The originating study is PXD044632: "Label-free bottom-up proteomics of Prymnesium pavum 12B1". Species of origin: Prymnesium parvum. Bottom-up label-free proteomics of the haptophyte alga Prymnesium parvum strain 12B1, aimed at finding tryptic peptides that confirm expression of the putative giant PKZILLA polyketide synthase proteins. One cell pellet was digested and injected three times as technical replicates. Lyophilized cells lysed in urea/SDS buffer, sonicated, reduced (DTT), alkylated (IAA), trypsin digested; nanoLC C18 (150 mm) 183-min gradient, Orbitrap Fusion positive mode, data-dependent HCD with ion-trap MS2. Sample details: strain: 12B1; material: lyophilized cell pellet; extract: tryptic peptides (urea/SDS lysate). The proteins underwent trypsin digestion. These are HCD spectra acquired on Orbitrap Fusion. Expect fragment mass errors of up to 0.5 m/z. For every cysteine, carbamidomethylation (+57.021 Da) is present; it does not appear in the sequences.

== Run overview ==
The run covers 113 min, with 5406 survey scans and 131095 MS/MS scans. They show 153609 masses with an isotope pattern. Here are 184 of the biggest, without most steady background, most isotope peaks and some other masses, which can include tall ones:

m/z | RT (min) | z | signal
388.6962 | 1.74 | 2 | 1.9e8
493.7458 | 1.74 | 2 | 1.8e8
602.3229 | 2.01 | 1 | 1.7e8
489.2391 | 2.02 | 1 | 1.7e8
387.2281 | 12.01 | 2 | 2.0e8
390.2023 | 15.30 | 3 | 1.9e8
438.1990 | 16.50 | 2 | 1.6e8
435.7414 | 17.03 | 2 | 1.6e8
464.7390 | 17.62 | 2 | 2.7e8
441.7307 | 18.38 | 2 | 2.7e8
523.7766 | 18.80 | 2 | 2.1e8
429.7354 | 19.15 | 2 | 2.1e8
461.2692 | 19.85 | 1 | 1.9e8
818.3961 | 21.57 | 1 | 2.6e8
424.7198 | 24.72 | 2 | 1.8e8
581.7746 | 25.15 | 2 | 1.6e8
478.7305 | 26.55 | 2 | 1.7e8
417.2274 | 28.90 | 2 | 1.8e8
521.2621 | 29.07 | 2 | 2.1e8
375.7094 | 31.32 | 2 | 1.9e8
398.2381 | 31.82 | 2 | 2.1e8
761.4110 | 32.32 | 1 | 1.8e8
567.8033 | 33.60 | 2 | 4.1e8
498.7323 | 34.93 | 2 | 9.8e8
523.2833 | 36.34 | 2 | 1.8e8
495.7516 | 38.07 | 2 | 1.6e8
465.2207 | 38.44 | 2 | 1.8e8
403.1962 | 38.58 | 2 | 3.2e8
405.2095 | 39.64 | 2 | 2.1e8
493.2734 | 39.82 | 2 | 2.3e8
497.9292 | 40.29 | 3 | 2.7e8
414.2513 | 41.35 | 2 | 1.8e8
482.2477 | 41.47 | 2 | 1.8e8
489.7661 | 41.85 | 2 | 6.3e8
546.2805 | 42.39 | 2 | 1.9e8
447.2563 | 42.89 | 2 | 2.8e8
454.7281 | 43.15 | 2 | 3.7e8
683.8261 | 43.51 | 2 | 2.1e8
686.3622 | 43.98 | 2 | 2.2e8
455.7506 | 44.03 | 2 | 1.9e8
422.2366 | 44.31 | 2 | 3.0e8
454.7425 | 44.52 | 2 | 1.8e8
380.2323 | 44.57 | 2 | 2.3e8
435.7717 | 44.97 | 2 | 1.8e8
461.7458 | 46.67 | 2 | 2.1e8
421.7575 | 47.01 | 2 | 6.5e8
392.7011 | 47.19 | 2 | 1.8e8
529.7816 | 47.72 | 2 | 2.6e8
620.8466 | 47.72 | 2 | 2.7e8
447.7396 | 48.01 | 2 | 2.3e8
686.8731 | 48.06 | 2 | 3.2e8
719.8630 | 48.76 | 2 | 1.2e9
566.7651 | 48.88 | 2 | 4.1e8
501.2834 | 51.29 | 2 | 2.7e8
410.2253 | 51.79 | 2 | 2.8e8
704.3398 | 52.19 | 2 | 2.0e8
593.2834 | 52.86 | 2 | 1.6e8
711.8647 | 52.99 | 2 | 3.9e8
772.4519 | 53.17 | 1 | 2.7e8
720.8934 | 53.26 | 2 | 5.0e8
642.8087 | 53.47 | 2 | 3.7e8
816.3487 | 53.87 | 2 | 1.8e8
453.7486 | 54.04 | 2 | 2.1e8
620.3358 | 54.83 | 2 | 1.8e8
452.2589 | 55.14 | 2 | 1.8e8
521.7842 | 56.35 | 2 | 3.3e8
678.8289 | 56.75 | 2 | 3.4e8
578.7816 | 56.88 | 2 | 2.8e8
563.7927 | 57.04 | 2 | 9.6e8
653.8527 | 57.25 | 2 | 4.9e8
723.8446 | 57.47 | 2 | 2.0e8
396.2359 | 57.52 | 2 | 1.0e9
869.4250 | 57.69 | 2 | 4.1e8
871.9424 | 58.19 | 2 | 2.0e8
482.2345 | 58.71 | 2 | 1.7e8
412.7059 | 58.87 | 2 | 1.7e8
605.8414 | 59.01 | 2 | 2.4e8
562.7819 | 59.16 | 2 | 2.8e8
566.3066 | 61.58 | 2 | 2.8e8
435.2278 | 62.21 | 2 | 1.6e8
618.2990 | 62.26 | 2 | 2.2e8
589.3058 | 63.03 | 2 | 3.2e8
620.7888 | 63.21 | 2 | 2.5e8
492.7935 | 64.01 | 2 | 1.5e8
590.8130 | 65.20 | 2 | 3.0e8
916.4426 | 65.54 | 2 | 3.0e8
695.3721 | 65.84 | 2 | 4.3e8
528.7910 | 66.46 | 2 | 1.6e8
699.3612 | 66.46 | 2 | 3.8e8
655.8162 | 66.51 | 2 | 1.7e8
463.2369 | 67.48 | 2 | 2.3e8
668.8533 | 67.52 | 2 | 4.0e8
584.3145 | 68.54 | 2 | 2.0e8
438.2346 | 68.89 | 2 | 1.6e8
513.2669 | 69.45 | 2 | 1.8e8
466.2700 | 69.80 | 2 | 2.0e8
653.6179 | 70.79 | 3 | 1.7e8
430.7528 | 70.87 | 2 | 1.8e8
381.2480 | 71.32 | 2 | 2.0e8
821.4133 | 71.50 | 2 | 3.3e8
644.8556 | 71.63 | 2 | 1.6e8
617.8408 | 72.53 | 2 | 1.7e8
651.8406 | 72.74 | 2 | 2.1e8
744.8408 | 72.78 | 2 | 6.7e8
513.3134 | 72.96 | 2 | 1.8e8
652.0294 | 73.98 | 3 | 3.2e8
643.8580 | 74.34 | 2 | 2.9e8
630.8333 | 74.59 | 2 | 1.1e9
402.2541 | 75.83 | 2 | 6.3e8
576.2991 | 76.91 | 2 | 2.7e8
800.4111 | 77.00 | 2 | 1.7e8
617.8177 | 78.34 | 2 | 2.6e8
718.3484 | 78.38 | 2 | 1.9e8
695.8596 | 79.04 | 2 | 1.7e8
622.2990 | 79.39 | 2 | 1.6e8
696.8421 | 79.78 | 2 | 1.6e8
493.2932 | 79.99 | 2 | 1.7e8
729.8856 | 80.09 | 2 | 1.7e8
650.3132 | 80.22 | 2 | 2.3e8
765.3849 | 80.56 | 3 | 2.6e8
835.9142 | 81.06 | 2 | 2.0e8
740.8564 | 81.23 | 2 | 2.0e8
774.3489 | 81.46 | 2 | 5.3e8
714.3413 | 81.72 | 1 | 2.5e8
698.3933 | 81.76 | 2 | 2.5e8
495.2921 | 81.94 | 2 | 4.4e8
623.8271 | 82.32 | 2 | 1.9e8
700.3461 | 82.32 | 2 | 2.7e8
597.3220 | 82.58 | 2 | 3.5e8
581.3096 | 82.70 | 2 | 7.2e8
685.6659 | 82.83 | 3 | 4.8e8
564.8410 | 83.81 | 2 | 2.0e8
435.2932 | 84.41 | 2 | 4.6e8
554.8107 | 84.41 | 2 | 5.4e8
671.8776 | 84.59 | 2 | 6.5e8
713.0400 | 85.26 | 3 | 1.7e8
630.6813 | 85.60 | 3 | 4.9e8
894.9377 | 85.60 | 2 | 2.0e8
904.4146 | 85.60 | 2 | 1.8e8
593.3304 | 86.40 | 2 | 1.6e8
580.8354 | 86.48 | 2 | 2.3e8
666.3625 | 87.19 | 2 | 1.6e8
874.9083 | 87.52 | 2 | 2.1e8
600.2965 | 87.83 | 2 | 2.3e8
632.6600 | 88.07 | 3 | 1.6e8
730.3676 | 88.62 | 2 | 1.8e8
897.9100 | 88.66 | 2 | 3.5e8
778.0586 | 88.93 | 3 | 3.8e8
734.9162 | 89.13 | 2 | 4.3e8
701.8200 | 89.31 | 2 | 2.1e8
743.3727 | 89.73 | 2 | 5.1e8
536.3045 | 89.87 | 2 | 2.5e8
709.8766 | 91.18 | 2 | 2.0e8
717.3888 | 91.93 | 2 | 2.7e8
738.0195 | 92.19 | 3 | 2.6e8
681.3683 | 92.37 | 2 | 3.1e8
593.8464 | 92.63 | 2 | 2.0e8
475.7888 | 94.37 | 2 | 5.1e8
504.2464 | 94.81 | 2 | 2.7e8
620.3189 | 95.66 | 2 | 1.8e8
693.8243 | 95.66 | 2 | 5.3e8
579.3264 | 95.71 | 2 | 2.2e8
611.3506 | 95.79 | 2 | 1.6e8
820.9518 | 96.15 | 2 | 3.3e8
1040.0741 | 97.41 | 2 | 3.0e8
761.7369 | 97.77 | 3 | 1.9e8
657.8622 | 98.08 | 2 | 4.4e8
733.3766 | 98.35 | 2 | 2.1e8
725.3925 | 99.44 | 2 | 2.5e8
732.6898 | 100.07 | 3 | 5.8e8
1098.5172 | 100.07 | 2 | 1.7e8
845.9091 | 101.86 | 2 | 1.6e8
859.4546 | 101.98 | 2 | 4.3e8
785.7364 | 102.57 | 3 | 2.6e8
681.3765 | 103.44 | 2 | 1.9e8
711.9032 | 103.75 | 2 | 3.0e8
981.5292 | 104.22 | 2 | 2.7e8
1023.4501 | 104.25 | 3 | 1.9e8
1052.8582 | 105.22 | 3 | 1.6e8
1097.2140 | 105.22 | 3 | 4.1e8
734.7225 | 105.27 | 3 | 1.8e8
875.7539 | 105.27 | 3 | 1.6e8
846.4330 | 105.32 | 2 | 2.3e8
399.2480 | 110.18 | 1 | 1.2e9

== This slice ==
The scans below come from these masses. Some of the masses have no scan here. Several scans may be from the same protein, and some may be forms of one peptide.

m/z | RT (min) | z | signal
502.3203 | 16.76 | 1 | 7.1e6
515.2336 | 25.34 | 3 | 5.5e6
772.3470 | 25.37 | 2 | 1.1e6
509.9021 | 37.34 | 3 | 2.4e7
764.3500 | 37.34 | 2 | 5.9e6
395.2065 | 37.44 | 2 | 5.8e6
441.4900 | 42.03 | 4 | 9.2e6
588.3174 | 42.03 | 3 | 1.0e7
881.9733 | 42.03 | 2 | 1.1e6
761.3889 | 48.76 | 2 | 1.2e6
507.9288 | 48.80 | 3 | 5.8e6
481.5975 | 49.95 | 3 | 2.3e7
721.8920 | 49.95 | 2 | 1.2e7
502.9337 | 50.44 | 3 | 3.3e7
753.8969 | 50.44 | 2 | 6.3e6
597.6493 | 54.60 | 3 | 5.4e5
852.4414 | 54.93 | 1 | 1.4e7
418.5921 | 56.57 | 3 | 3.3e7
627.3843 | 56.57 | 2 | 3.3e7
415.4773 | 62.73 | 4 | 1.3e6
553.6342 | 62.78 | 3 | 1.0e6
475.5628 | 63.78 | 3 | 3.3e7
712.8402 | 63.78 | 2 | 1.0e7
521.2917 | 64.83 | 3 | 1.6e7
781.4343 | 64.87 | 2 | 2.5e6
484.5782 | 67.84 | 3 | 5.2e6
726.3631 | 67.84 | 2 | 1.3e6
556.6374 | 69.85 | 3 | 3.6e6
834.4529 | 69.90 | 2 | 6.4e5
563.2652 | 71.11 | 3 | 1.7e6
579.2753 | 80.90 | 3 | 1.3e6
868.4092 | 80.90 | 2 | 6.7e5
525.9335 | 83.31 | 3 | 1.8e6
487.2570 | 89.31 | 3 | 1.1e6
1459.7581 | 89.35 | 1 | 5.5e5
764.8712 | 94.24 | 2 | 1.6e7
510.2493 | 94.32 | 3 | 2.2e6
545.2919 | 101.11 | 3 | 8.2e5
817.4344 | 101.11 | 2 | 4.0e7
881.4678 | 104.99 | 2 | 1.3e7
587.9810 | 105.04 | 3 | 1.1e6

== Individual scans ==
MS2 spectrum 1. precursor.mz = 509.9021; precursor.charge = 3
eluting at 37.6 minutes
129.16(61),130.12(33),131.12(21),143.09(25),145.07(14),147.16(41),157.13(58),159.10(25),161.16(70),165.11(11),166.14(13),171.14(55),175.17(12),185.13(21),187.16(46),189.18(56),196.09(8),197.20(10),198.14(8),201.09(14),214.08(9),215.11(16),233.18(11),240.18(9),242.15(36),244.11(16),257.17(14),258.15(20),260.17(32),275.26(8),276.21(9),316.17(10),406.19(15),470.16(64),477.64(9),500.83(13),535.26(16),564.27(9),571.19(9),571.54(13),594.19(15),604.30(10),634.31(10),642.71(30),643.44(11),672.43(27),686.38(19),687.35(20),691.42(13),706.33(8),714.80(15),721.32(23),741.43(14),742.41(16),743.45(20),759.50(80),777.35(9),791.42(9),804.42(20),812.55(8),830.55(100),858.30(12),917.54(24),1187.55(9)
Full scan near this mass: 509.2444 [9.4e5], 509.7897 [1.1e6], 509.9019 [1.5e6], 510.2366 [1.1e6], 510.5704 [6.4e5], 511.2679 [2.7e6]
Call: VGSPSNQHWEMQK
Confidence in the match: 0.99
Other possibilities: none in contention
Interpreted peaks: [(129.16, "a2+ or y1-H2O+"), (157.13, "b2+"), (171.14, "b4++"), (147.16, "y1+"), (642.71, "y10++"), (159.10, "Imm-W"), (721.32, "y5+"), (258.15, "y2-NH3+"), (686.38, "y11++"), (244.11, "b3+"), (535.26, "y4+"), (714.80, "y12++"), (594.19, "y9++"), (406.19, "y3+"), (257.17, "y2-H2O+"), (691.42, "b12++"), (858.30, "y6+"), (1187.55, "y9+"), (275.26, "y2+")]

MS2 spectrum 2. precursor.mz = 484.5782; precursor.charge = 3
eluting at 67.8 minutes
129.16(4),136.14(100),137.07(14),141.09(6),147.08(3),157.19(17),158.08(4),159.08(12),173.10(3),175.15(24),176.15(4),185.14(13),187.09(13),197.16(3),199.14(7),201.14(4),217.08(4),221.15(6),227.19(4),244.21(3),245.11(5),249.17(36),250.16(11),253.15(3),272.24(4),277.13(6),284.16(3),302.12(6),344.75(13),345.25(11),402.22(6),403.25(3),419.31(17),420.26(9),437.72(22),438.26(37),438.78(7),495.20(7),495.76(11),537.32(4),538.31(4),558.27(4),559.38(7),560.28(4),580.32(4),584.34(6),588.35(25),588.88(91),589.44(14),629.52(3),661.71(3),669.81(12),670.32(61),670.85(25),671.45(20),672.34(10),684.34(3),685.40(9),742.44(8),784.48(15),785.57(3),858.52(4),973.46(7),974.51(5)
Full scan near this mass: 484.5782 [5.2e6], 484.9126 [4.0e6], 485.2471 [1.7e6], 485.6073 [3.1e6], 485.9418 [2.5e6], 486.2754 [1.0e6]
Call: IYGEDGELRPFR
Confidence in the match: 0.99
Other possibilities: none in contention
Interpreted peaks: [(136.14, "Imm-Y"), (249.17, "a2+"), (588.35, "y10++"), (175.15, "y1+"), (437.72, "y7++"), (157.19, "y1-H2O+"), (419.31, "y3+"), (344.75, "y5++"), (669.81, "y11++"), (495.76, "y8++"), (277.13, "b2+"), (402.22, "y3-NH3+"), (558.27, "y4-NH3+")]

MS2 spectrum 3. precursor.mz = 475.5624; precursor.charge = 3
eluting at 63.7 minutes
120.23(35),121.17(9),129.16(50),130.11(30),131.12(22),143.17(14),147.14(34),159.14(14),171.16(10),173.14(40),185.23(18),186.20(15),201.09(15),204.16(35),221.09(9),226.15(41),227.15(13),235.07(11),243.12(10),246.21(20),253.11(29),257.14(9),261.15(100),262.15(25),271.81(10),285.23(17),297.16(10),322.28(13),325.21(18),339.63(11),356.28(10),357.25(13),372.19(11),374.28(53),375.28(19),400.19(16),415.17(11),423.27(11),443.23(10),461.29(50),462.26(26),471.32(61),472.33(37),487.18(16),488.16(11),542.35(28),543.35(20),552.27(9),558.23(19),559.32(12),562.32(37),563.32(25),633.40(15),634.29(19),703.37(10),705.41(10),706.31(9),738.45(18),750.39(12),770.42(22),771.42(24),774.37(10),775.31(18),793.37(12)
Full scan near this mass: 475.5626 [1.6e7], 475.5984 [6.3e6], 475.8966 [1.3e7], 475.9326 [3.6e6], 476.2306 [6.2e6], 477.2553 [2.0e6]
Call: ASFHDFSATSLGGK
Confidence in the match: 0.99
Other possibilities: none in contention
Interpreted peaks: [(261.15, "y3+"), (374.28, "y4+"), (461.29, "y5+"), (129.16, "y1-H2O+"), (562.32, "y6+"), (120.23, "Imm-F"), (204.16, "y2+"), (147.14, "y1+"), (558.23, "b5+"), (634.29, "y12++"), (375.28, "y4+ iso1"), (633.40, "y7+"), (159.14, "b2+"), (357.25, "y4-NH3+"), (774.37, "b7-H2O+"), (243.12, "y3-H2O+"), (705.41, "b6+"), (356.28, "y4-H2O+"), (443.23, "b4+")]

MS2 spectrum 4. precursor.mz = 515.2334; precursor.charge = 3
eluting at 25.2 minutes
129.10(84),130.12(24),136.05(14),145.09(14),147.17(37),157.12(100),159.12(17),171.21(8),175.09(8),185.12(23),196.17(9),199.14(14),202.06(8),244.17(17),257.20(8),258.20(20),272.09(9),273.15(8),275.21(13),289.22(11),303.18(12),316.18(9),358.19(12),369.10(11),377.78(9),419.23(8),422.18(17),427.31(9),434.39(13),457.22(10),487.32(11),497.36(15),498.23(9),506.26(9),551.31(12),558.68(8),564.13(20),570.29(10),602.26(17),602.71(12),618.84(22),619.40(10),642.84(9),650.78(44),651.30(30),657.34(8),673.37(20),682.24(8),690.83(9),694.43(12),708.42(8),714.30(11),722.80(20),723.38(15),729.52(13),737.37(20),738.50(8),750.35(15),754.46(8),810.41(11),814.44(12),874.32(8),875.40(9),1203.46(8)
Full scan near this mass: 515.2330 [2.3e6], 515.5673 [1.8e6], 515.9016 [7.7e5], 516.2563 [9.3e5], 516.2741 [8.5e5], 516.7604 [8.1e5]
Compared with scan 1, the neutral mass is about 15.99 Da heavier. Recurring here: that scan's b2+, b3+, b4++, y1+ and y2+. Shifted by that mass: scan 1's y3+ to 422.18, y4+ to 551.31, y5+ to 737.37, y6+ to 874.32, y9+ to 1203.46.
Call: VGSPSNQHWEM[Oxidation]QK
Confidence in the match: 0.99
Other possibilities: none in contention
Interpreted peaks: [(157.12, "b2+"), (129.10, "a2+ or y1-H2O+"), (650.78, "y10++"), (147.17, "y1+"), (722.80, "y12++"), (258.20, "y2-NH3+"), (737.37, "y5+"), (244.17, "b3+"), (602.26, "y9++"), (159.12, "Imm-W"), (422.18, "y3+"), (497.36, "b9++"), (275.21, "y2+"), (694.43, "y11++"), (551.31, "y4+"), (874.32, "y6+"), (1203.46, "y9+"), (558.68, "y8++"), (257.20, "y2-H2O+"), (171.21, "b4++"), (738.50, "y5+ iso1")]

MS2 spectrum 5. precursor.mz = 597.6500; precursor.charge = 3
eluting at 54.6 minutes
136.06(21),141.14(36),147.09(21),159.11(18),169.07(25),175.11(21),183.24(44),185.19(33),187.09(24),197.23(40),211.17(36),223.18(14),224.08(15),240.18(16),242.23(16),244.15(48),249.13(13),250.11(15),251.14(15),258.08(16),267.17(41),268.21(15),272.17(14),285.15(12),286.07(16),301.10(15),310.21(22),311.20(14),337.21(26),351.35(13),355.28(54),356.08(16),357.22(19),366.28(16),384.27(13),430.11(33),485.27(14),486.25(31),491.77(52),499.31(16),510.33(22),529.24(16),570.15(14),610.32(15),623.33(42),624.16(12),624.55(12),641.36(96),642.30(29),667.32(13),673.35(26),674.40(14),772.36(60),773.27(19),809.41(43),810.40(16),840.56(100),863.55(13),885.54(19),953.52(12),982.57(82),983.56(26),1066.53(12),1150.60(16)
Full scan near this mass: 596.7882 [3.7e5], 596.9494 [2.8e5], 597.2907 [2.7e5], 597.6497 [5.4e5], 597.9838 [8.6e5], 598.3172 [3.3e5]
Call: [Formyl]-QKVDAAPAPIVYHEPK
Confidence in the match: 0.90
Other possibilities: none in contention
Interpreted peaks: [(641.36, "b6+ or b12++"), (982.57, "y8+"), (772.36, "y6+"), (491.77, "y8++"), (244.15, "y2+"), (809.41, "b8+"), (623.33, "b6-H2O+"), (267.17, "b2-H2O+"), (673.35, "y5+"), (983.56, "y8+ iso1"), (337.21, "y5++"), (187.09, "y3++"), (510.33, "y4+"), (147.09, "y1+"), (136.06, "Imm-Y"), (885.54, "y7+"), (773.27, "y6+ iso1"), (1150.60, "y10+"), (366.28, "b3-H2O+"), (810.40, "b8+ iso1"), (499.31, "b4+"), (250.11, "b4++"), (674.40, "y5+ iso1"), (384.27, "b3+"), (285.15, "b2+"), (624.16, "b6-H2O+ iso1")]

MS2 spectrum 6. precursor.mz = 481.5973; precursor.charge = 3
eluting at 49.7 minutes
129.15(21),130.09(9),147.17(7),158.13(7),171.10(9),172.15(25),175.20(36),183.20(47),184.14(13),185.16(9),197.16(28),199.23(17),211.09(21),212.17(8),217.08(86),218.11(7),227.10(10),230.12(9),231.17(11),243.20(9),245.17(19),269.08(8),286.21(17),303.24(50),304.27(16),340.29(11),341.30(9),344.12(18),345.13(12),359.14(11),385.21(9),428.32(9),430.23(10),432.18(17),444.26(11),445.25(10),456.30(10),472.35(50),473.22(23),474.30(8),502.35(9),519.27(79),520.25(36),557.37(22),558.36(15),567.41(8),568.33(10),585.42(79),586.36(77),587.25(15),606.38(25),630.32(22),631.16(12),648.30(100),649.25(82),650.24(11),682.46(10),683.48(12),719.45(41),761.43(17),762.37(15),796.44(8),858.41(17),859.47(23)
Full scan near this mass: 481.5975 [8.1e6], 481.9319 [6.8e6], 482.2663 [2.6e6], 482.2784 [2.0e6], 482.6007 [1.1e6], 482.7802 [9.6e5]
Call: KTEILPIESEQR
Confidence in the match: 0.99
Other possibilities: none in contention
Interpreted peaks: [(648.30, "y5+"), (519.27, "y4+"), (585.42, "b5+"), (472.35, "b4+"), (303.24, "y2+"), (520.25, "y4+ iso1"), (175.20, "y1+"), (557.37, "a5+"), (630.32, "y5-H2O+"), (761.43, "y6+"), (858.41, "y7+"), (432.18, "y3+"), (286.21, "y2-NH3+"), (631.16, "y5-H2O+ iso1"), (682.46, "b6+"), (230.12, "b2+"), (567.41, "b5-H2O+"), (158.13, "y1-NH3+")]

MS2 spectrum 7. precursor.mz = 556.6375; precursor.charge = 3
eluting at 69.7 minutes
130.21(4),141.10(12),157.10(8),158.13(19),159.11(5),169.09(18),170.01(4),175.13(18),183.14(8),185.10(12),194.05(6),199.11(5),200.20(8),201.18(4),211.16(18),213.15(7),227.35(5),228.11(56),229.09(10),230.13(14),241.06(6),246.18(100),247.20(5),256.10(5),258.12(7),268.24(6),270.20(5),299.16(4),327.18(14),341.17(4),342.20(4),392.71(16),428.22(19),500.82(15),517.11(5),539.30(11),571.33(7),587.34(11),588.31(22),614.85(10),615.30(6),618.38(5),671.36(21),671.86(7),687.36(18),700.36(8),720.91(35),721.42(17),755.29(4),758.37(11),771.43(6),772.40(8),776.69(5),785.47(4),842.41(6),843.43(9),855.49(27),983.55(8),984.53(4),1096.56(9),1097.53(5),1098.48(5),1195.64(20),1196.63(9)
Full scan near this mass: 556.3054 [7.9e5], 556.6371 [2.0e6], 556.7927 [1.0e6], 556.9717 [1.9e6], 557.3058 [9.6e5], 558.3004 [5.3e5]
Call: VQVLLDTDGRPLDAR
Confidence in the match: 0.99
Other possibilities: none in contention
Interpreted peaks: [(246.18, "y2+"), (228.11, "b2+"), (720.91, "y13++"), (671.36, "y12++"), (158.13, "y1-NH3+"), (211.16, "b2-NH3+"), (175.13, "y1+"), (392.71, "y7++"), (500.82, "y9++"), (327.18, "b3+"), (614.85, "y11++"), (200.20, "a2+"), (157.10, "y1-H2O+"), (571.33, "y5+"), (299.16, "a3+")]

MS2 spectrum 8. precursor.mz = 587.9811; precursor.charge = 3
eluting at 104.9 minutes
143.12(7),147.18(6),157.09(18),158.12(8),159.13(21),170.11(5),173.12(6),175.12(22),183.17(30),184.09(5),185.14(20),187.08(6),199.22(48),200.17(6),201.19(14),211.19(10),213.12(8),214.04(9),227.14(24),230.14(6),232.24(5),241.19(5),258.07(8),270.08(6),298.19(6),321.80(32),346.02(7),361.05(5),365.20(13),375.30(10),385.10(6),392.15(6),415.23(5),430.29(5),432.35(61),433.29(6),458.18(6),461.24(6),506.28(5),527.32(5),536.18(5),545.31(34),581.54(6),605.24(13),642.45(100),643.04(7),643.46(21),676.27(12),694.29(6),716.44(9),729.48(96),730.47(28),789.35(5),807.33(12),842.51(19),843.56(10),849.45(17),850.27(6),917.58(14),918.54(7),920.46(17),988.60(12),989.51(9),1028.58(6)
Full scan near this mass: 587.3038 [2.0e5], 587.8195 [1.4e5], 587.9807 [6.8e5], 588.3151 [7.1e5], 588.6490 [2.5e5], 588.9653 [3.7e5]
Call: LLSGSFEDAISPIGSIR
Confidence in the match: 0.99
Other possibilities: none in contention
Interpreted peaks: [(642.45, "y6+"), (729.48, "y7+"), (432.35, "y4+"), (199.22, "a2+"), (545.31, "y5+"), (321.80, "y6++"), (730.47, "y7+ iso1"), (227.14, "b2+"), (175.12, "y1+"), (842.51, "y8+"), (157.09, "y1-H2O+"), (849.45, "b8+"), (920.46, "b9+"), (365.20, "y7++"), (605.24, "b6+"), (375.30, "y3+"), (843.56, "y8+ iso1"), (458.18, "b5+"), (433.29, "y4+ iso1"), (694.29, "b14++"), (1028.58, "y10+"), (850.27, "b8+ iso1"), (430.29, "a5+"), (415.23, "y4-NH3+"), (527.32, "y5-H2O+")]

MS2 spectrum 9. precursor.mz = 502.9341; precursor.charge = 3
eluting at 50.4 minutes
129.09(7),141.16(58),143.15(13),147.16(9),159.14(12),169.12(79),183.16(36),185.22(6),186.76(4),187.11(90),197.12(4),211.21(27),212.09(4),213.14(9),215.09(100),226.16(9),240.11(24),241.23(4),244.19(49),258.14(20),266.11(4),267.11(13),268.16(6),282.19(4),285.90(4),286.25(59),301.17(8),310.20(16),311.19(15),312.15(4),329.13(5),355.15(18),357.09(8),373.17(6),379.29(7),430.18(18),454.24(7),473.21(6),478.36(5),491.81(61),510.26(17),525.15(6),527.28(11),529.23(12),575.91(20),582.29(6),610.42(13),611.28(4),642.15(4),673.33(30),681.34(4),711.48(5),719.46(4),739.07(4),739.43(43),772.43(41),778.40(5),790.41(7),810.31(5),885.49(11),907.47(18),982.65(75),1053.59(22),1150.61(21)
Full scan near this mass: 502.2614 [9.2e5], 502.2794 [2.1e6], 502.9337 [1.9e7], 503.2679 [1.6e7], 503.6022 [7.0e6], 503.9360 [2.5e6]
Compared with scan 5, this peptide measures about 284.15 Da lighter. Shared peaks include scan 5's y2+, y4+, y5+, y6+, y7+, y8+, y8++ and y10+. Moved by the same mass: that scan's b4+ to 215.09 (b2+ here), b8+ to 525.15 (b6+ here).
Call: VDAAPAPIVYHEPK
Confidence in the match: 0.99
Other possibilities: none in contention
Interpreted peaks: [(215.09, "b2+"), (187.11, "a2+"), (982.65, "y8+"), (491.81, "y8++"), (286.25, "b3+"), (244.19, "y2+"), (772.43, "y6+"), (673.33, "y5+"), (1053.59, "y9+"), (1150.61, "y10+"), (575.91, "y10++"), (258.14, "a3+"), (355.15, "y3-H2O+"), (510.26, "y4+"), (527.28, "y9++"), (885.49, "y7+"), (226.16, "y2-H2O+"), (147.16, "y1+"), (357.09, "b4+"), (129.09, "y1-H2O+"), (454.24, "b5+"), (373.17, "y3+"), (525.15, "b6+"), (197.12, "b2-H2O+"), (681.34, "b13++")]

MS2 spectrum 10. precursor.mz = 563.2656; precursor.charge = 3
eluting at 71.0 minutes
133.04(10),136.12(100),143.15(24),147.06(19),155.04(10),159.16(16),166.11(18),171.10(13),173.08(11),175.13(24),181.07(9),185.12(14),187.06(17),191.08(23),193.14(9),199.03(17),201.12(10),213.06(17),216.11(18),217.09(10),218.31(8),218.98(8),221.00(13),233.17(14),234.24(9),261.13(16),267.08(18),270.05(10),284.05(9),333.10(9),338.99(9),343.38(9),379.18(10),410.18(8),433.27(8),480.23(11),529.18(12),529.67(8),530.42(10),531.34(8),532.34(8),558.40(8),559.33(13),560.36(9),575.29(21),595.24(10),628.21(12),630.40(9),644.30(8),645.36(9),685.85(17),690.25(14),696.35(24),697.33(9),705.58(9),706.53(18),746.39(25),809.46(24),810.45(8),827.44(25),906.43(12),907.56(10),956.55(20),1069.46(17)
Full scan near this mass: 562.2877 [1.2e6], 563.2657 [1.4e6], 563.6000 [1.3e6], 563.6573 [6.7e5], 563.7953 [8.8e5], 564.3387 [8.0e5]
Call: YGPDSVIEHDEASLR
Confidence in the match: 0.99
Other possibilities: none in contention
Interpreted peaks: [(136.12, "Imm-Y"), (827.44, "y7+"), (175.13, "y1+"), (575.29, "y5+"), (956.55, "y8+"), (685.85, "y12++"), (1069.46, "y9+"), (690.25, "y6+"), (221.00, "b2+"), (628.21, "y11++"), (193.14, "a2+"), (433.27, "b4+"), (558.40, "y5-NH3+")]

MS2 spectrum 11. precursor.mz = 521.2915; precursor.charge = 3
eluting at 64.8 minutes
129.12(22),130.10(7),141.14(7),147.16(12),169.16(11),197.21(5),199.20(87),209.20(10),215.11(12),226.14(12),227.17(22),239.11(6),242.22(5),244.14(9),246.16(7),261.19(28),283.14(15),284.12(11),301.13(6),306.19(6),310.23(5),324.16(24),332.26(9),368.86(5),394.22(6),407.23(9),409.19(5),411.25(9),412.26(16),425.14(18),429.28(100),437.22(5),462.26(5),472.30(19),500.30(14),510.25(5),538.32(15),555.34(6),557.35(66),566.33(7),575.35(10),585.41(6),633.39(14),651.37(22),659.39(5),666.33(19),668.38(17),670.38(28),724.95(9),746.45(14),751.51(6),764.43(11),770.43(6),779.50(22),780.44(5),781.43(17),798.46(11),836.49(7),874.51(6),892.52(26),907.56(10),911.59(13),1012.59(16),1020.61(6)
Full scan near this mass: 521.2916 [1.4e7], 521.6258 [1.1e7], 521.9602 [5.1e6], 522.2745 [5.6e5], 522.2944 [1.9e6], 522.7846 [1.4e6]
Call: LLDAHTIQIGAPANK
Confidence in the match: 0.99
Other possibilities: none in contention
Interpreted peaks: [(429.28, "y4+"), (199.20, "a2+"), (557.35, "y6+"), (261.19, "y2+"), (670.38, "y7+"), (892.52, "b8+"), (324.16, "b3-H2O+"), (651.37, "b6+ or b13++"), (227.17, "b2+"), (129.12, "y1-H2O+"), (668.38, "y13++"), (781.43, "y8-NH3+"), (412.26, "y4-NH3+"), (1012.59, "y10+"), (500.30, "y5+"), (746.45, "b7-H2O+"), (633.39, "b6-H2O+"), (911.59, "y9+"), (147.16, "y1+"), (215.11, "y4++"), (764.43, "b7+"), (798.46, "y8+"), (209.20, "b2-H2O+"), (575.35, "y11++"), (244.14, "y2-NH3+"), (724.95, "y14++"), (332.26, "y3+"), (411.25, "y4-H2O+"), (566.33, "y11-H2O++"), (874.51, "b8-H2O+"), (659.39, "y13-H2O++")]

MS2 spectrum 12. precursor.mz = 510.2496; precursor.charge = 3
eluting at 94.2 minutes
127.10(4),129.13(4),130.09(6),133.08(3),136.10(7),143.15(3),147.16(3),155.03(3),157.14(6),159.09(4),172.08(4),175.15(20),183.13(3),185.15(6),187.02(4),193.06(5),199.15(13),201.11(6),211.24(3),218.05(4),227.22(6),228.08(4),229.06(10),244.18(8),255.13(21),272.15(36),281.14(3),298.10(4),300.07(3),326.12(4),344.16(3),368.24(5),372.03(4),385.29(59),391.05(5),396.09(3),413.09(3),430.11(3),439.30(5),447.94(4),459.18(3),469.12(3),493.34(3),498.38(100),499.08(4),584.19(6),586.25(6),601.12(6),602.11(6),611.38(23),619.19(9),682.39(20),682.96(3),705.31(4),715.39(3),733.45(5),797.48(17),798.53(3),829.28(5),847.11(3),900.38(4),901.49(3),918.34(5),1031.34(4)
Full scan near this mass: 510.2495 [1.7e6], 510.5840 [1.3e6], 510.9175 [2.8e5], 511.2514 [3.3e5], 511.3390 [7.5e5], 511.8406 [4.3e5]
Call: GNGCDDIDALILPR
Confidence in the match: 0.99
Other possibilities: none in contention
Interpreted peaks: [(498.38, "y4+"), (385.29, "y3+"), (272.15, "y2+"), (611.38, "y5+"), (255.13, "y2-NH3+"), (682.39, "y6+"), (175.15, "y1+"), (797.48, "y7+"), (229.06, "b3+"), (619.19, "b6+"), (157.14, "y1-H2O+"), (601.12, "b6-H2O+"), (201.11, "a3+"), (829.28, "b8-H2O+"), (368.24, "y3-NH3+"), (918.34, "b9+"), (1031.34, "b10+"), (172.08, "b2+"), (798.53, "y7+ iso1"), (155.03, "b2-NH3+")]

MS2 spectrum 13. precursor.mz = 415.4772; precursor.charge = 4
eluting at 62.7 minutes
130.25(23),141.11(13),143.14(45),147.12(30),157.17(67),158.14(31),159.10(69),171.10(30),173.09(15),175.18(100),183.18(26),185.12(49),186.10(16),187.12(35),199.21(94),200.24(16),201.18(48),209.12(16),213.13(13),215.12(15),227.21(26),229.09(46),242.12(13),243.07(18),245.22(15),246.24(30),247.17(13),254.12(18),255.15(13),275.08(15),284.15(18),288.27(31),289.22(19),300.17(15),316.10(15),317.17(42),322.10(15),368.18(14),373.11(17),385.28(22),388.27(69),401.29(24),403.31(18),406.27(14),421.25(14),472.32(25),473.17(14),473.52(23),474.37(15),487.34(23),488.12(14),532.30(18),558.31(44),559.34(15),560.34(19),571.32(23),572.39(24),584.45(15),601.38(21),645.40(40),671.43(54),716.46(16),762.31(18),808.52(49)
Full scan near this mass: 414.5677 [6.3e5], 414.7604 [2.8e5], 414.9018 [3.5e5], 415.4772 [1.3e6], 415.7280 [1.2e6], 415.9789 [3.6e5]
Call: LLDAETAHHLAVAAAR
Confidence in the match: 0.99
Other possibilities: none in contention
Interpreted peaks: [(175.18, "y1+"), (199.21, "a2+"), (388.27, "y4+"), (159.10, "y3++"), (157.17, "y1-H2O+"), (671.43, "y7+"), (808.52, "y8+"), (558.31, "y6+"), (317.17, "y3+"), (246.24, "y2+"), (227.21, "b2+"), (487.34, "y5+"), (385.28, "a4+"), (300.17, "y3-NH3+")]

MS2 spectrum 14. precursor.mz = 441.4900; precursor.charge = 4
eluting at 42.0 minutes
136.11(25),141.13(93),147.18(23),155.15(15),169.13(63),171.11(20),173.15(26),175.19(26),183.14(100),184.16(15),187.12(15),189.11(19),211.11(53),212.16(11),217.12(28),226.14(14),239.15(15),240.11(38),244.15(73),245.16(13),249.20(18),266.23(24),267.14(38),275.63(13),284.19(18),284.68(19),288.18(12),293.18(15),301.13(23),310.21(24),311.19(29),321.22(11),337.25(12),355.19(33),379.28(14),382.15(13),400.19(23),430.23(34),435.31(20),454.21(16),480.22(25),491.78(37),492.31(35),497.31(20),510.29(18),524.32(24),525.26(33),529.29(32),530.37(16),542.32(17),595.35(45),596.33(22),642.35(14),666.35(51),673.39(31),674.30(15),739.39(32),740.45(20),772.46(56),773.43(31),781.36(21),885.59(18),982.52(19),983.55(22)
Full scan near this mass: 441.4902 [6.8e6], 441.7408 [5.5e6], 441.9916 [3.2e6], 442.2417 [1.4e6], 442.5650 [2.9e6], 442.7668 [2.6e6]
Compared with scan 5, the neutral mass is about 28.00 Da lighter. Recurring here: scan 5's y3++, y4+, y5+, y5++, y6+, y7+, y8+ and y8++. Moved by the same mass: scan 5's b8+ to 781.36.
Call: QKVDAAPAPIVYHEPK
Confidence in the match: 0.99
Other possibilities: none in contention
Interpreted peaks: [(244.15, "y2+"), (772.46, "y6+"), (595.35, "b6-H2O+"), (491.78, "y8++"), (673.39, "y5+"), (773.43, "y6+ iso1"), (136.11, "Imm-Y"), (524.32, "b5-H2O+"), (147.18, "y1+"), (596.33, "b6-H2O+ iso1"), (781.36, "b8+"), (982.52, "y8+"), (510.29, "y4+"), (885.59, "y7+"), (542.32, "b5+"), (454.21, "b4-NH3+"), (239.15, "b2-H2O+"), (674.30, "y5+ iso1"), (187.12, "y3++"), (226.14, "y2-H2O+"), (337.25, "y5++")]

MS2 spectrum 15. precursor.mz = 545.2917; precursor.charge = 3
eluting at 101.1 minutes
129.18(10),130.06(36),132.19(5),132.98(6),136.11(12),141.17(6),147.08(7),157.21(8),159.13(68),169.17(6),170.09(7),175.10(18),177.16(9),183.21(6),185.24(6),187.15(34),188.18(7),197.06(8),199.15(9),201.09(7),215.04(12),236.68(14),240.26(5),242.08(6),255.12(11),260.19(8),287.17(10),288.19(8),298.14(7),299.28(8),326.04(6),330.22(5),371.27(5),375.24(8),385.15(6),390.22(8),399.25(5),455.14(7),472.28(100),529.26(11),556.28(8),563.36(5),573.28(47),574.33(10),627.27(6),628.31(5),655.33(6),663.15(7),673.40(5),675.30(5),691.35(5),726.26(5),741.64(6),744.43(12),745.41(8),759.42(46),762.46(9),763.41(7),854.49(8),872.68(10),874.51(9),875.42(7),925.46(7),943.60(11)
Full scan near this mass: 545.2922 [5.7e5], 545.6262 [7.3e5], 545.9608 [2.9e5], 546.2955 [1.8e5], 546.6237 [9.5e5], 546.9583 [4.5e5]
Call: AGFGGTTVALWTPVTR
Confidence in the match: 0.99
Other possibilities: none in contention
Interpreted peaks: [(472.28, "y4+"), (159.13, "Imm-W"), (573.28, "y5+"), (759.42, "y6+"), (175.10, "y1+"), (236.68, "y4++"), (744.43, "b9-H2O+ or y14-H2O++"), (943.60, "y8+"), (287.17, "y5++"), (129.18, "b2+"), (872.68, "y7+"), (762.46, "b9+"), (854.49, "y7-H2O+"), (375.24, "y3+"), (390.22, "b5+"), (691.35, "b8+"), (673.40, "b8-H2O+")]

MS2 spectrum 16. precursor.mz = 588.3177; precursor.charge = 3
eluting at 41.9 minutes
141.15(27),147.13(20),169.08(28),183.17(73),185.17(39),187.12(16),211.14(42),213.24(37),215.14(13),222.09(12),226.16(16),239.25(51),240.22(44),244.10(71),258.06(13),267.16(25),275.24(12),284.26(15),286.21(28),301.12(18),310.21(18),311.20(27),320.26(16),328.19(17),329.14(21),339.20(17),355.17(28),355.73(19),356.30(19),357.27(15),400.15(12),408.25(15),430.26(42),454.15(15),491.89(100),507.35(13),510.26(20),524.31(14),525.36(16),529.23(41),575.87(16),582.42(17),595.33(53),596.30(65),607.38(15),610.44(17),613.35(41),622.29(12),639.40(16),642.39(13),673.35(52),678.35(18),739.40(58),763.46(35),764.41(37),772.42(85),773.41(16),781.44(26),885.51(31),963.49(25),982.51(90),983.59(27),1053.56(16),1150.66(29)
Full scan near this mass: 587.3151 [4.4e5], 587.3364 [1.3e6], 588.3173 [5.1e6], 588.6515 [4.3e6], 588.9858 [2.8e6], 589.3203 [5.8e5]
The same neutral mass as scan 14, at another charge and at about the same time. Recurring here: scan 14's y2+, y3++, y4+, y5+, y6+, y7+, y8+ and y8++.
Call: QKVDAAPAPIVYHEPK
Confidence in the match: 0.99
Other possibilities: none in contention
Interpreted peaks: [(491.89, "y8++"), (982.51, "y8+"), (772.42, "y6+"), (244.10, "y2+"), (596.30, "b6-NH3+"), (595.33, "b6-H2O+"), (673.35, "y5+"), (613.35, "b6+"), (763.46, "b8-H2O+"), (885.51, "y7+"), (1150.66, "y10+"), (355.17, "y3-H2O+"), (983.59, "y8+ iso1"), (781.44, "b8+"), (510.26, "y4+"), (147.13, "y1+"), (355.73, "b7++"), (582.42, "precursor-H2O+++"), (339.20, "b3-NH3+"), (575.87, "y10++"), (773.41, "y6+ iso1"), (226.16, "y2-H2O+"), (187.12, "y3++"), (525.36, "b5-NH3+"), (1053.56, "y9+"), (408.25, "y11+++"), (524.31, "b5-H2O+")]

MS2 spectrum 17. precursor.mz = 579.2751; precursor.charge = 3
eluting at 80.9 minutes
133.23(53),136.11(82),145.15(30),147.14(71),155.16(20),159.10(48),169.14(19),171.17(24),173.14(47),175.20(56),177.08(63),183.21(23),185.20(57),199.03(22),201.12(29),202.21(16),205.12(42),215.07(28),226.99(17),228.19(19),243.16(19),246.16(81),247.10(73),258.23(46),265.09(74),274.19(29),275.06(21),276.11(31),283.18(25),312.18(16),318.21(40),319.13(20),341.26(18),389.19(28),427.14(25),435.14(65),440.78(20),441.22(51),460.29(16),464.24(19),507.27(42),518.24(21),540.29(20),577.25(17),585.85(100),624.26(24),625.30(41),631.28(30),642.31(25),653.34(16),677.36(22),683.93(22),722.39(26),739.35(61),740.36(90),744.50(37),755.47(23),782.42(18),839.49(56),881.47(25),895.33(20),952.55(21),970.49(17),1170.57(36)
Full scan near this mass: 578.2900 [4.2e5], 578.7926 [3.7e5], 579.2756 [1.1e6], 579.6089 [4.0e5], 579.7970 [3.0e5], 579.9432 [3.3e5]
Call: EYCISSDHILELEK
Confidence in the match: 0.99
Other possibilities: none in contention
Interpreted peaks: [(585.85, "y10++"), (740.36, "b6+"), (136.11, "Imm-Y"), (265.09, "a2+"), (147.14, "y1+"), (435.14, "b3-H2O+"), (441.22, "y7++"), (744.50, "y6+"), (1170.57, "y10+"), (276.11, "y2+"), (631.28, "y5+"), (389.19, "y3+"), (642.31, "y11++"), (881.47, "y7+"), (518.24, "y4+"), (653.34, "b5+")]

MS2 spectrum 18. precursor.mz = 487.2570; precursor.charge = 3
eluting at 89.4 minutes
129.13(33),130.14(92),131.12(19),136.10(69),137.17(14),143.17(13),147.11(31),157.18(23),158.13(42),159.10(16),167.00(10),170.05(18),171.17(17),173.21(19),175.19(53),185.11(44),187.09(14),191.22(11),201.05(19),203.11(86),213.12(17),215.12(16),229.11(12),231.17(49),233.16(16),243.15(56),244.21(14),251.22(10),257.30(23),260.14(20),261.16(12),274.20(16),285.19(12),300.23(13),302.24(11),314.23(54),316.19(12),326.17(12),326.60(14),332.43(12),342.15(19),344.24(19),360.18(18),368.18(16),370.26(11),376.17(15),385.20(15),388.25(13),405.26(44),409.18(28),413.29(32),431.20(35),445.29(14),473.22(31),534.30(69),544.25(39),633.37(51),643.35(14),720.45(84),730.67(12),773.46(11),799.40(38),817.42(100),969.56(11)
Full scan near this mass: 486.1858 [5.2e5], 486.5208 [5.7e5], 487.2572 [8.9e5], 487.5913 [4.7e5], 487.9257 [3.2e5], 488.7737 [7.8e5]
Call: MVIEAVPSVEMVR
Confidence in the match: 0.99
Other possibilities: none in contention
Interpreted peaks: [(817.42, "y7+"), (203.11, "a2+"), (720.45, "y6+"), (534.30, "y4+"), (175.19, "y1+"), (633.37, "y5+"), (231.17, "b2+"), (405.26, "y3+"), (544.25, "b5+"), (473.22, "b4+"), (409.18, "y7++"), (157.18, "y1-H2O+"), (344.24, "b3+"), (213.12, "b2-H2O+"), (274.20, "y2+"), (445.29, "a4+"), (643.35, "b6+ or b12++"), (388.25, "y3-NH3+"), (326.17, "b3-H2O+"), (316.19, "a3+"), (969.56, "y9-H2O+")]

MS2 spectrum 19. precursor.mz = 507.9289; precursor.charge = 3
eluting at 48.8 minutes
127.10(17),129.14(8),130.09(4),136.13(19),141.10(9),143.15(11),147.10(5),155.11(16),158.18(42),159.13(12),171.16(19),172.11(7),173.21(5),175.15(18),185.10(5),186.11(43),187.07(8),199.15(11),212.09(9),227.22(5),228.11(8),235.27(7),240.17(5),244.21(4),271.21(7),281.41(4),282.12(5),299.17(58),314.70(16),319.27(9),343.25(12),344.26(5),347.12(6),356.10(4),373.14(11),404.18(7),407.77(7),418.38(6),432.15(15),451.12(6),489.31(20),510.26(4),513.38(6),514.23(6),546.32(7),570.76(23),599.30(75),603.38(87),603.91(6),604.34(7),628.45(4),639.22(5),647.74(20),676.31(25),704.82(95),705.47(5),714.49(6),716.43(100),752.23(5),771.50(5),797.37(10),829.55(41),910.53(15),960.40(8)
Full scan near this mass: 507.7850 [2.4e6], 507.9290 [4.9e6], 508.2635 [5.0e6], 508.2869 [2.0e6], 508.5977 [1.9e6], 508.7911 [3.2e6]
Call: LGGPGYYGEVRPTR
Confidence in the match: 0.99
Other possibilities: none in contention
Interpreted peaks: [(704.82, "y13++"), (599.30, "y10++"), (158.18, "y1-NH3+"), (676.31, "y12++"), (570.76, "y9++"), (489.31, "y8++"), (647.74, "y11++"), (136.13, "Imm-Y"), (171.16, "b2+"), (175.15, "y1+"), (314.70, "y5++"), (373.14, "y3+"), (143.15, "a2+"), (228.11, "b3+"), (407.77, "y7++"), (628.45, "y5+")]

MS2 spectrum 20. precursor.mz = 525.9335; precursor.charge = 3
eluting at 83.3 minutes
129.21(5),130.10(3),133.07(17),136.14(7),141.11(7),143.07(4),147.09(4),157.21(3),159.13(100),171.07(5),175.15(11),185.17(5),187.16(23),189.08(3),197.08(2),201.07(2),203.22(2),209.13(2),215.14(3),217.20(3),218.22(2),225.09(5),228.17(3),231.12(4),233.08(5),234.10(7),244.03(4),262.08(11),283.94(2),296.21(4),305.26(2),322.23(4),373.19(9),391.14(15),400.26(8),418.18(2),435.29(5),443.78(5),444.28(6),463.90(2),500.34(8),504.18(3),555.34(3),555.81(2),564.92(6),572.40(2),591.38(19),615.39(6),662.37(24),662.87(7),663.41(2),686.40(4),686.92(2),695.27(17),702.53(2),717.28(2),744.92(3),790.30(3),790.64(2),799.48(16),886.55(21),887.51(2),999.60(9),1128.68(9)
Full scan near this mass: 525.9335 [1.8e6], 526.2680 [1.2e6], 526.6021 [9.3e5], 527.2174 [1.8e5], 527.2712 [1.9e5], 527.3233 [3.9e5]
Call: SVCTELSHAGVLFR
Confidence in the match: 0.99
Other possibilities: none in contention
Interpreted peaks: [(159.13, "a2+"), (662.37, "y6+ or a6+"), (187.16, "b2+"), (886.55, "y8+"), (591.38, "y5+"), (695.27, "y12++"), (799.48, "y7+"), (175.15, "y1+"), (1128.68, "y10+"), (999.60, "y9+"), (500.34, "y9++"), (400.26, "y7++"), (615.39, "y11++"), (564.92, "y10++"), (443.78, "y8++"), (435.29, "y3+"), (322.23, "y2+"), (744.92, "y13++"), (887.51, "y8+ iso1")]

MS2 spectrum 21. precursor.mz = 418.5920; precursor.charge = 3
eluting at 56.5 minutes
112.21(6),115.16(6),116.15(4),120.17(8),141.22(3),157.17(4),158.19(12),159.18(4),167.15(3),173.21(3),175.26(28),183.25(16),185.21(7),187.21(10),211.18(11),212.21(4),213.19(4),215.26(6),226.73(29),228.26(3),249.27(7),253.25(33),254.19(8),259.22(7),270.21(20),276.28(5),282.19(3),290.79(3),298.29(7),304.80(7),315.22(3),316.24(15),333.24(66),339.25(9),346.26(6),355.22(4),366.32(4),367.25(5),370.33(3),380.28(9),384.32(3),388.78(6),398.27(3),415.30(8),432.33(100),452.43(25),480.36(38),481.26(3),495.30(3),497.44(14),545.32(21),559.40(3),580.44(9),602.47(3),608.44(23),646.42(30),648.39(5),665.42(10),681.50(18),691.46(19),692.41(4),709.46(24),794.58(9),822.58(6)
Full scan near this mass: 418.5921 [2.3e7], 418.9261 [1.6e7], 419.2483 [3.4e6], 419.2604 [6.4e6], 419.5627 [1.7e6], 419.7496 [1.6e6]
Call: LRPIQTLVGTR
Confidence in the match: 0.99
Other possibilities: none in contention
Interpreted peaks: [(432.33, "y4+"), (333.24, "y3+"), (480.36, "b4+"), (253.25, "b2-NH3+"), (646.42, "y6+"), (175.26, "y1+ or b3-H2O++"), (452.43, "b8-H2O++ or a4+"), (709.46, "b6+"), (608.44, "b5+"), (545.32, "y5+"), (270.21, "b2+"), (691.46, "b6-H2O+"), (316.24, "y3-NH3+"), (158.19, "y1-NH3+ or y3-H2O++"), (339.25, "a3+"), (415.30, "y4-NH3+"), (304.80, "b5++"), (259.22, "y2-NH3+"), (822.58, "b7+"), (276.28, "y2+"), (367.25, "b3+"), (355.22, "b6++"), (157.17, "y1-H2O+"), (167.15, "y3++"), (481.26, "b4+ iso1")]

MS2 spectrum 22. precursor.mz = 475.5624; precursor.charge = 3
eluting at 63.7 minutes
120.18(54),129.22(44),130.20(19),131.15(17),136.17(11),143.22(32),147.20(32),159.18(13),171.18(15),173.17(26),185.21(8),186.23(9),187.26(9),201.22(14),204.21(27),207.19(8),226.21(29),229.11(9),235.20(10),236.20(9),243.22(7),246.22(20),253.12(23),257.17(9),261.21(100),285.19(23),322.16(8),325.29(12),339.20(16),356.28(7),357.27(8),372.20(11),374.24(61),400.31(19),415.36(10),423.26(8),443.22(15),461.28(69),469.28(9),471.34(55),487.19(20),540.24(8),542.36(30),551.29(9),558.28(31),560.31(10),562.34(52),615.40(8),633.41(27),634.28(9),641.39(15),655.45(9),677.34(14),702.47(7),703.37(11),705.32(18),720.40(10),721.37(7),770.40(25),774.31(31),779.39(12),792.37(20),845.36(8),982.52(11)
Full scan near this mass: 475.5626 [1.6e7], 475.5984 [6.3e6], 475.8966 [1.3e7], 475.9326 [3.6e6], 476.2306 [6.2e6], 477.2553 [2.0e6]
The same precursor as scan 3 and at about the same time. Recurring here: scan 3's b6+, y1+, y2+, y3+, y4+, y5+, y6+ and y7+.
Call: ASFHDFSATSLGGK
Confidence in the match: 0.99
Other possibilities: none in contention
Interpreted peaks: [(261.21, "y3+"), (461.28, "y5+"), (374.24, "y4+"), (120.18, "Imm-F"), (562.34, "y6+"), (129.22, "y1-H2O+"), (147.20, "y1+"), (558.28, "b5+"), (774.31, "b7-H2O+"), (204.21, "y2+"), (633.41, "y7+"), (792.37, "b7+"), (705.32, "b6+"), (443.22, "b4+"), (677.34, "y13++ or a6+"), (159.18, "b2+"), (982.52, "y10+"), (703.37, "y8-NH3+"), (720.40, "y8+"), (560.31, "y11++"), (634.28, "y7+ iso1"), (423.26, "b8-H2O++ or y12+++"), (845.36, "b8-H2O+"), (540.24, "b5-H2O+"), (615.40, "y7-H2O+"), (357.27, "y4-NH3+"), (702.47, "y8-H2O+"), (243.22, "y3-H2O+"), (356.28, "y4-H2O+")]

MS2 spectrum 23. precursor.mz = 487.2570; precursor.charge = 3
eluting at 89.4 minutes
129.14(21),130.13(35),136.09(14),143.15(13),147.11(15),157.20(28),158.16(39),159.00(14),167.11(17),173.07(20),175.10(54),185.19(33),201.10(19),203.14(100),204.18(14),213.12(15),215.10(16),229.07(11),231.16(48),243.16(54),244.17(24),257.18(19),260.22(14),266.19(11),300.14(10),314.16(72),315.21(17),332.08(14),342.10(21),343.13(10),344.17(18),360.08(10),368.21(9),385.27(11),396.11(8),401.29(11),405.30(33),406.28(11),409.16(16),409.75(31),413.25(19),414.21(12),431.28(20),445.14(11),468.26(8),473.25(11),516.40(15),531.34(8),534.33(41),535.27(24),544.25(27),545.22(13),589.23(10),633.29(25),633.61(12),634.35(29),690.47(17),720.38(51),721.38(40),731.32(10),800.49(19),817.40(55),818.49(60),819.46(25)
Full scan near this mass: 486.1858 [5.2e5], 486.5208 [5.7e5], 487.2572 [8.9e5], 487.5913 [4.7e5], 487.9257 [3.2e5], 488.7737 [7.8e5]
The same precursor as scan 18 and at about the same time. The peaks in common include that scan's b5+, y1+, y3+, y4+, y5+, y6+, y7+ and y7++.
Call: MVIEAVPSVEMVR
Confidence in the match: 0.99
Other possibilities: none in contention
Interpreted peaks: [(203.14, "a2+"), (817.40, "y7+"), (175.10, "y1+"), (720.38, "y6+"), (231.16, "b2+"), (534.33, "y4+"), (405.30, "y3+"), (544.25, "b5+"), (633.29, "y5+"), (257.18, "y2-NH3+"), (344.17, "b3+"), (409.16, "y7++"), (213.12, "b2-H2O+"), (406.28, "y3+ iso1"), (473.25, "b4+")]

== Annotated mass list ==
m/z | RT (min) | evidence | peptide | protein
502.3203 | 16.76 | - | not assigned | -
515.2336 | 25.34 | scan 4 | VGSPSNQHWEM[Oxidation]QK | PseI/NeuA/B-like domain-containing protein (A0AB34JWN8)
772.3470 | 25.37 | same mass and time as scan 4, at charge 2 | VGSPSNQHWEM[Oxidation]QK | PseI/NeuA/B-like domain-containing protein (A0AB34JWN8)
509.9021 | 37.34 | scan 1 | VGSPSNQHWEMQK | PseI/NeuA/B-like domain-containing protein (A0AB34JWN8)
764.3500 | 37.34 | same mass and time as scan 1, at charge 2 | VGSPSNQHWEMQK | PseI/NeuA/B-like domain-containing protein (A0AB34JWN8)
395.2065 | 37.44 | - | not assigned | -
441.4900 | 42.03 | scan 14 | QKVDAAPAPIVYHEPK | PseI/NeuA/B-like domain-containing protein (A0AB34JWN8)
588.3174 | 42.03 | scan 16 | QKVDAAPAPIVYHEPK | PseI/NeuA/B-like domain-containing protein (A0AB34JWN8)
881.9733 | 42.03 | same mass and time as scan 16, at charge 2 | QKVDAAPAPIVYHEPK | PseI/NeuA/B-like domain-containing protein (A0AB34JWN8)
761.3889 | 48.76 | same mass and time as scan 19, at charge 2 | LGGPGYYGEVRPTR | Uncharacterized protein (A0AB34JK02)
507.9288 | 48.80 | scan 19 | LGGPGYYGEVRPTR | Uncharacterized protein (A0AB34JK02)
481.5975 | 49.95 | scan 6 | KTEILPIESEQR | PseI/NeuA/B-like domain-containing protein (A0AB34JWN8)
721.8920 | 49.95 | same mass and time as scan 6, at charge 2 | KTEILPIESEQR | PseI/NeuA/B-like domain-containing protein (A0AB34JWN8)
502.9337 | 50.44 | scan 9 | VDAAPAPIVYHEPK | PseI/NeuA/B-like domain-containing protein (A0AB34JWN8)
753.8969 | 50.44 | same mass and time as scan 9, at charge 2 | VDAAPAPIVYHEPK | PseI/NeuA/B-like domain-containing protein (A0AB34JWN8)
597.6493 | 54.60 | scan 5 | [Formyl]-QKVDAAPAPIVYHEPK | PseI/NeuA/B-like domain-containing protein (A0AB34JWN8)
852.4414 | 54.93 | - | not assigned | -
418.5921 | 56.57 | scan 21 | LRPIQTLVGTR | Beta-mannosidase (A0AB34JBR4)
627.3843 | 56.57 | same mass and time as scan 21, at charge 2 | LRPIQTLVGTR | Beta-mannosidase (A0AB34JBR4)
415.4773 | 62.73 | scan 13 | LLDAETAHHLAVAAAR | Dihydroorotate dehydrogenase (quinone), mitochondrial (A0AB34ISH9)
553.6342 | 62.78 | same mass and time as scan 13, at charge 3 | LLDAETAHHLAVAAAR | Dihydroorotate dehydrogenase (quinone), mitochondrial (A0AB34ISH9)
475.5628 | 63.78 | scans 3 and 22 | ASFHDFSATSLGGK | Glutathione peroxidase (A0AB34JNL6)
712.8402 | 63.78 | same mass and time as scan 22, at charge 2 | ASFHDFSATSLGGK | Glutathione peroxidase (A0AB34JNL6)
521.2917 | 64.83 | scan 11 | LLDAHTIQIGAPANK | Glutathione-disulfide reductase (A0AB34J089)
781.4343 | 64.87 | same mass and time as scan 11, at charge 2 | LLDAHTIQIGAPANK | Glutathione-disulfide reductase (A0AB34J089)
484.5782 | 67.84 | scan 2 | IYGEDGELRPFR | Uncharacterized protein (A0AB34JK02)
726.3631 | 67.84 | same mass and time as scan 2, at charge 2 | IYGEDGELRPFR | Uncharacterized protein (A0AB34JK02)
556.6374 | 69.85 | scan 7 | VQVLLDTDGRPLDAR | Uncharacterized protein (A0AB34JK02)
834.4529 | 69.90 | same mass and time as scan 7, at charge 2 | VQVLLDTDGRPLDAR | Uncharacterized protein (A0AB34JK02)
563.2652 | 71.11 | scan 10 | YGPDSVIEHDEASLR | SET domain-containing protein (A0AB34K934)
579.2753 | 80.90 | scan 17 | EYCISSDHILELEK | Glutathione-disulfide reductase (A0AB34J089)
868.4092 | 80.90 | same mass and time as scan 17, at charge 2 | EYCISSDHILELEK | Glutathione-disulfide reductase (A0AB34J089)
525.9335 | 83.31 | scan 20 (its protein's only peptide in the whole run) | SVCTELSHAGVLFR | Nucleoside phosphatase GDA1/CD39 (A0AB34IY45) (rests on one peptide)
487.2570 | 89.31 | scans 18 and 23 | MVIEAVPSVEMVR | glutamate-1-semialdehyde 2,1-aminomutase (A0AB34IPD1)
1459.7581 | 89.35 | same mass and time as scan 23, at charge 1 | MVIEAVPSVEMVR | glutamate-1-semialdehyde 2,1-aminomutase (A0AB34IPD1)
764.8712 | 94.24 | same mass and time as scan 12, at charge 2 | GNGCDDIDALILPR | Glutathione peroxidase (A0AB34JJK8)
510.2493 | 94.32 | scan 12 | GNGCDDIDALILPR | Glutathione peroxidase (A0AB34JJK8)
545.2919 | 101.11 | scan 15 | AGFGGTTVALWTPVTR | Glutathione peroxidase (A0AB34JJK8)
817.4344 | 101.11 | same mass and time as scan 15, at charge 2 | AGFGGTTVALWTPVTR | Glutathione peroxidase (A0AB34JJK8)
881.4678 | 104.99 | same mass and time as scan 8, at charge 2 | LLSGSFEDAISPIGSIR | Intraflagellar transport protein 122 homolog (A0AB34K4D8)
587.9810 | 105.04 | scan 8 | LLSGSFEDAISPIGSIR | Intraflagellar transport protein 122 homolog (A0AB34K4D8)

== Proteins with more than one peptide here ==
- Scans 1, 4, 5, 6, 9, 14 and 16: 4 peptides of PseI/NeuA/B-like domain-containing protein (AB1Y20_020291, A0AB34JWN8). These scans cover residues 6-21, 134-146 and 286-297 of its 312 residues.
- Scans 2, 7 and 19: 3 peptides of Uncharacterized protein (AB1Y20_017270, A0AB34JK02). These scans cover residues 109-120, 184-198 and 571-584 of its 600 residues.
- Scans 11 and 17: 2 peptides of Glutathione-disulfide reductase (AB1Y20_006592, A0AB34J089). These scans cover residues 137-151 and 175-188 of its 498 residues.
- Scans 12 and 15: 2 peptides of Glutathione peroxidase (AB1Y20_021876, A0AB34JJK8). These scans cover residues 88-117 of its 156 residues.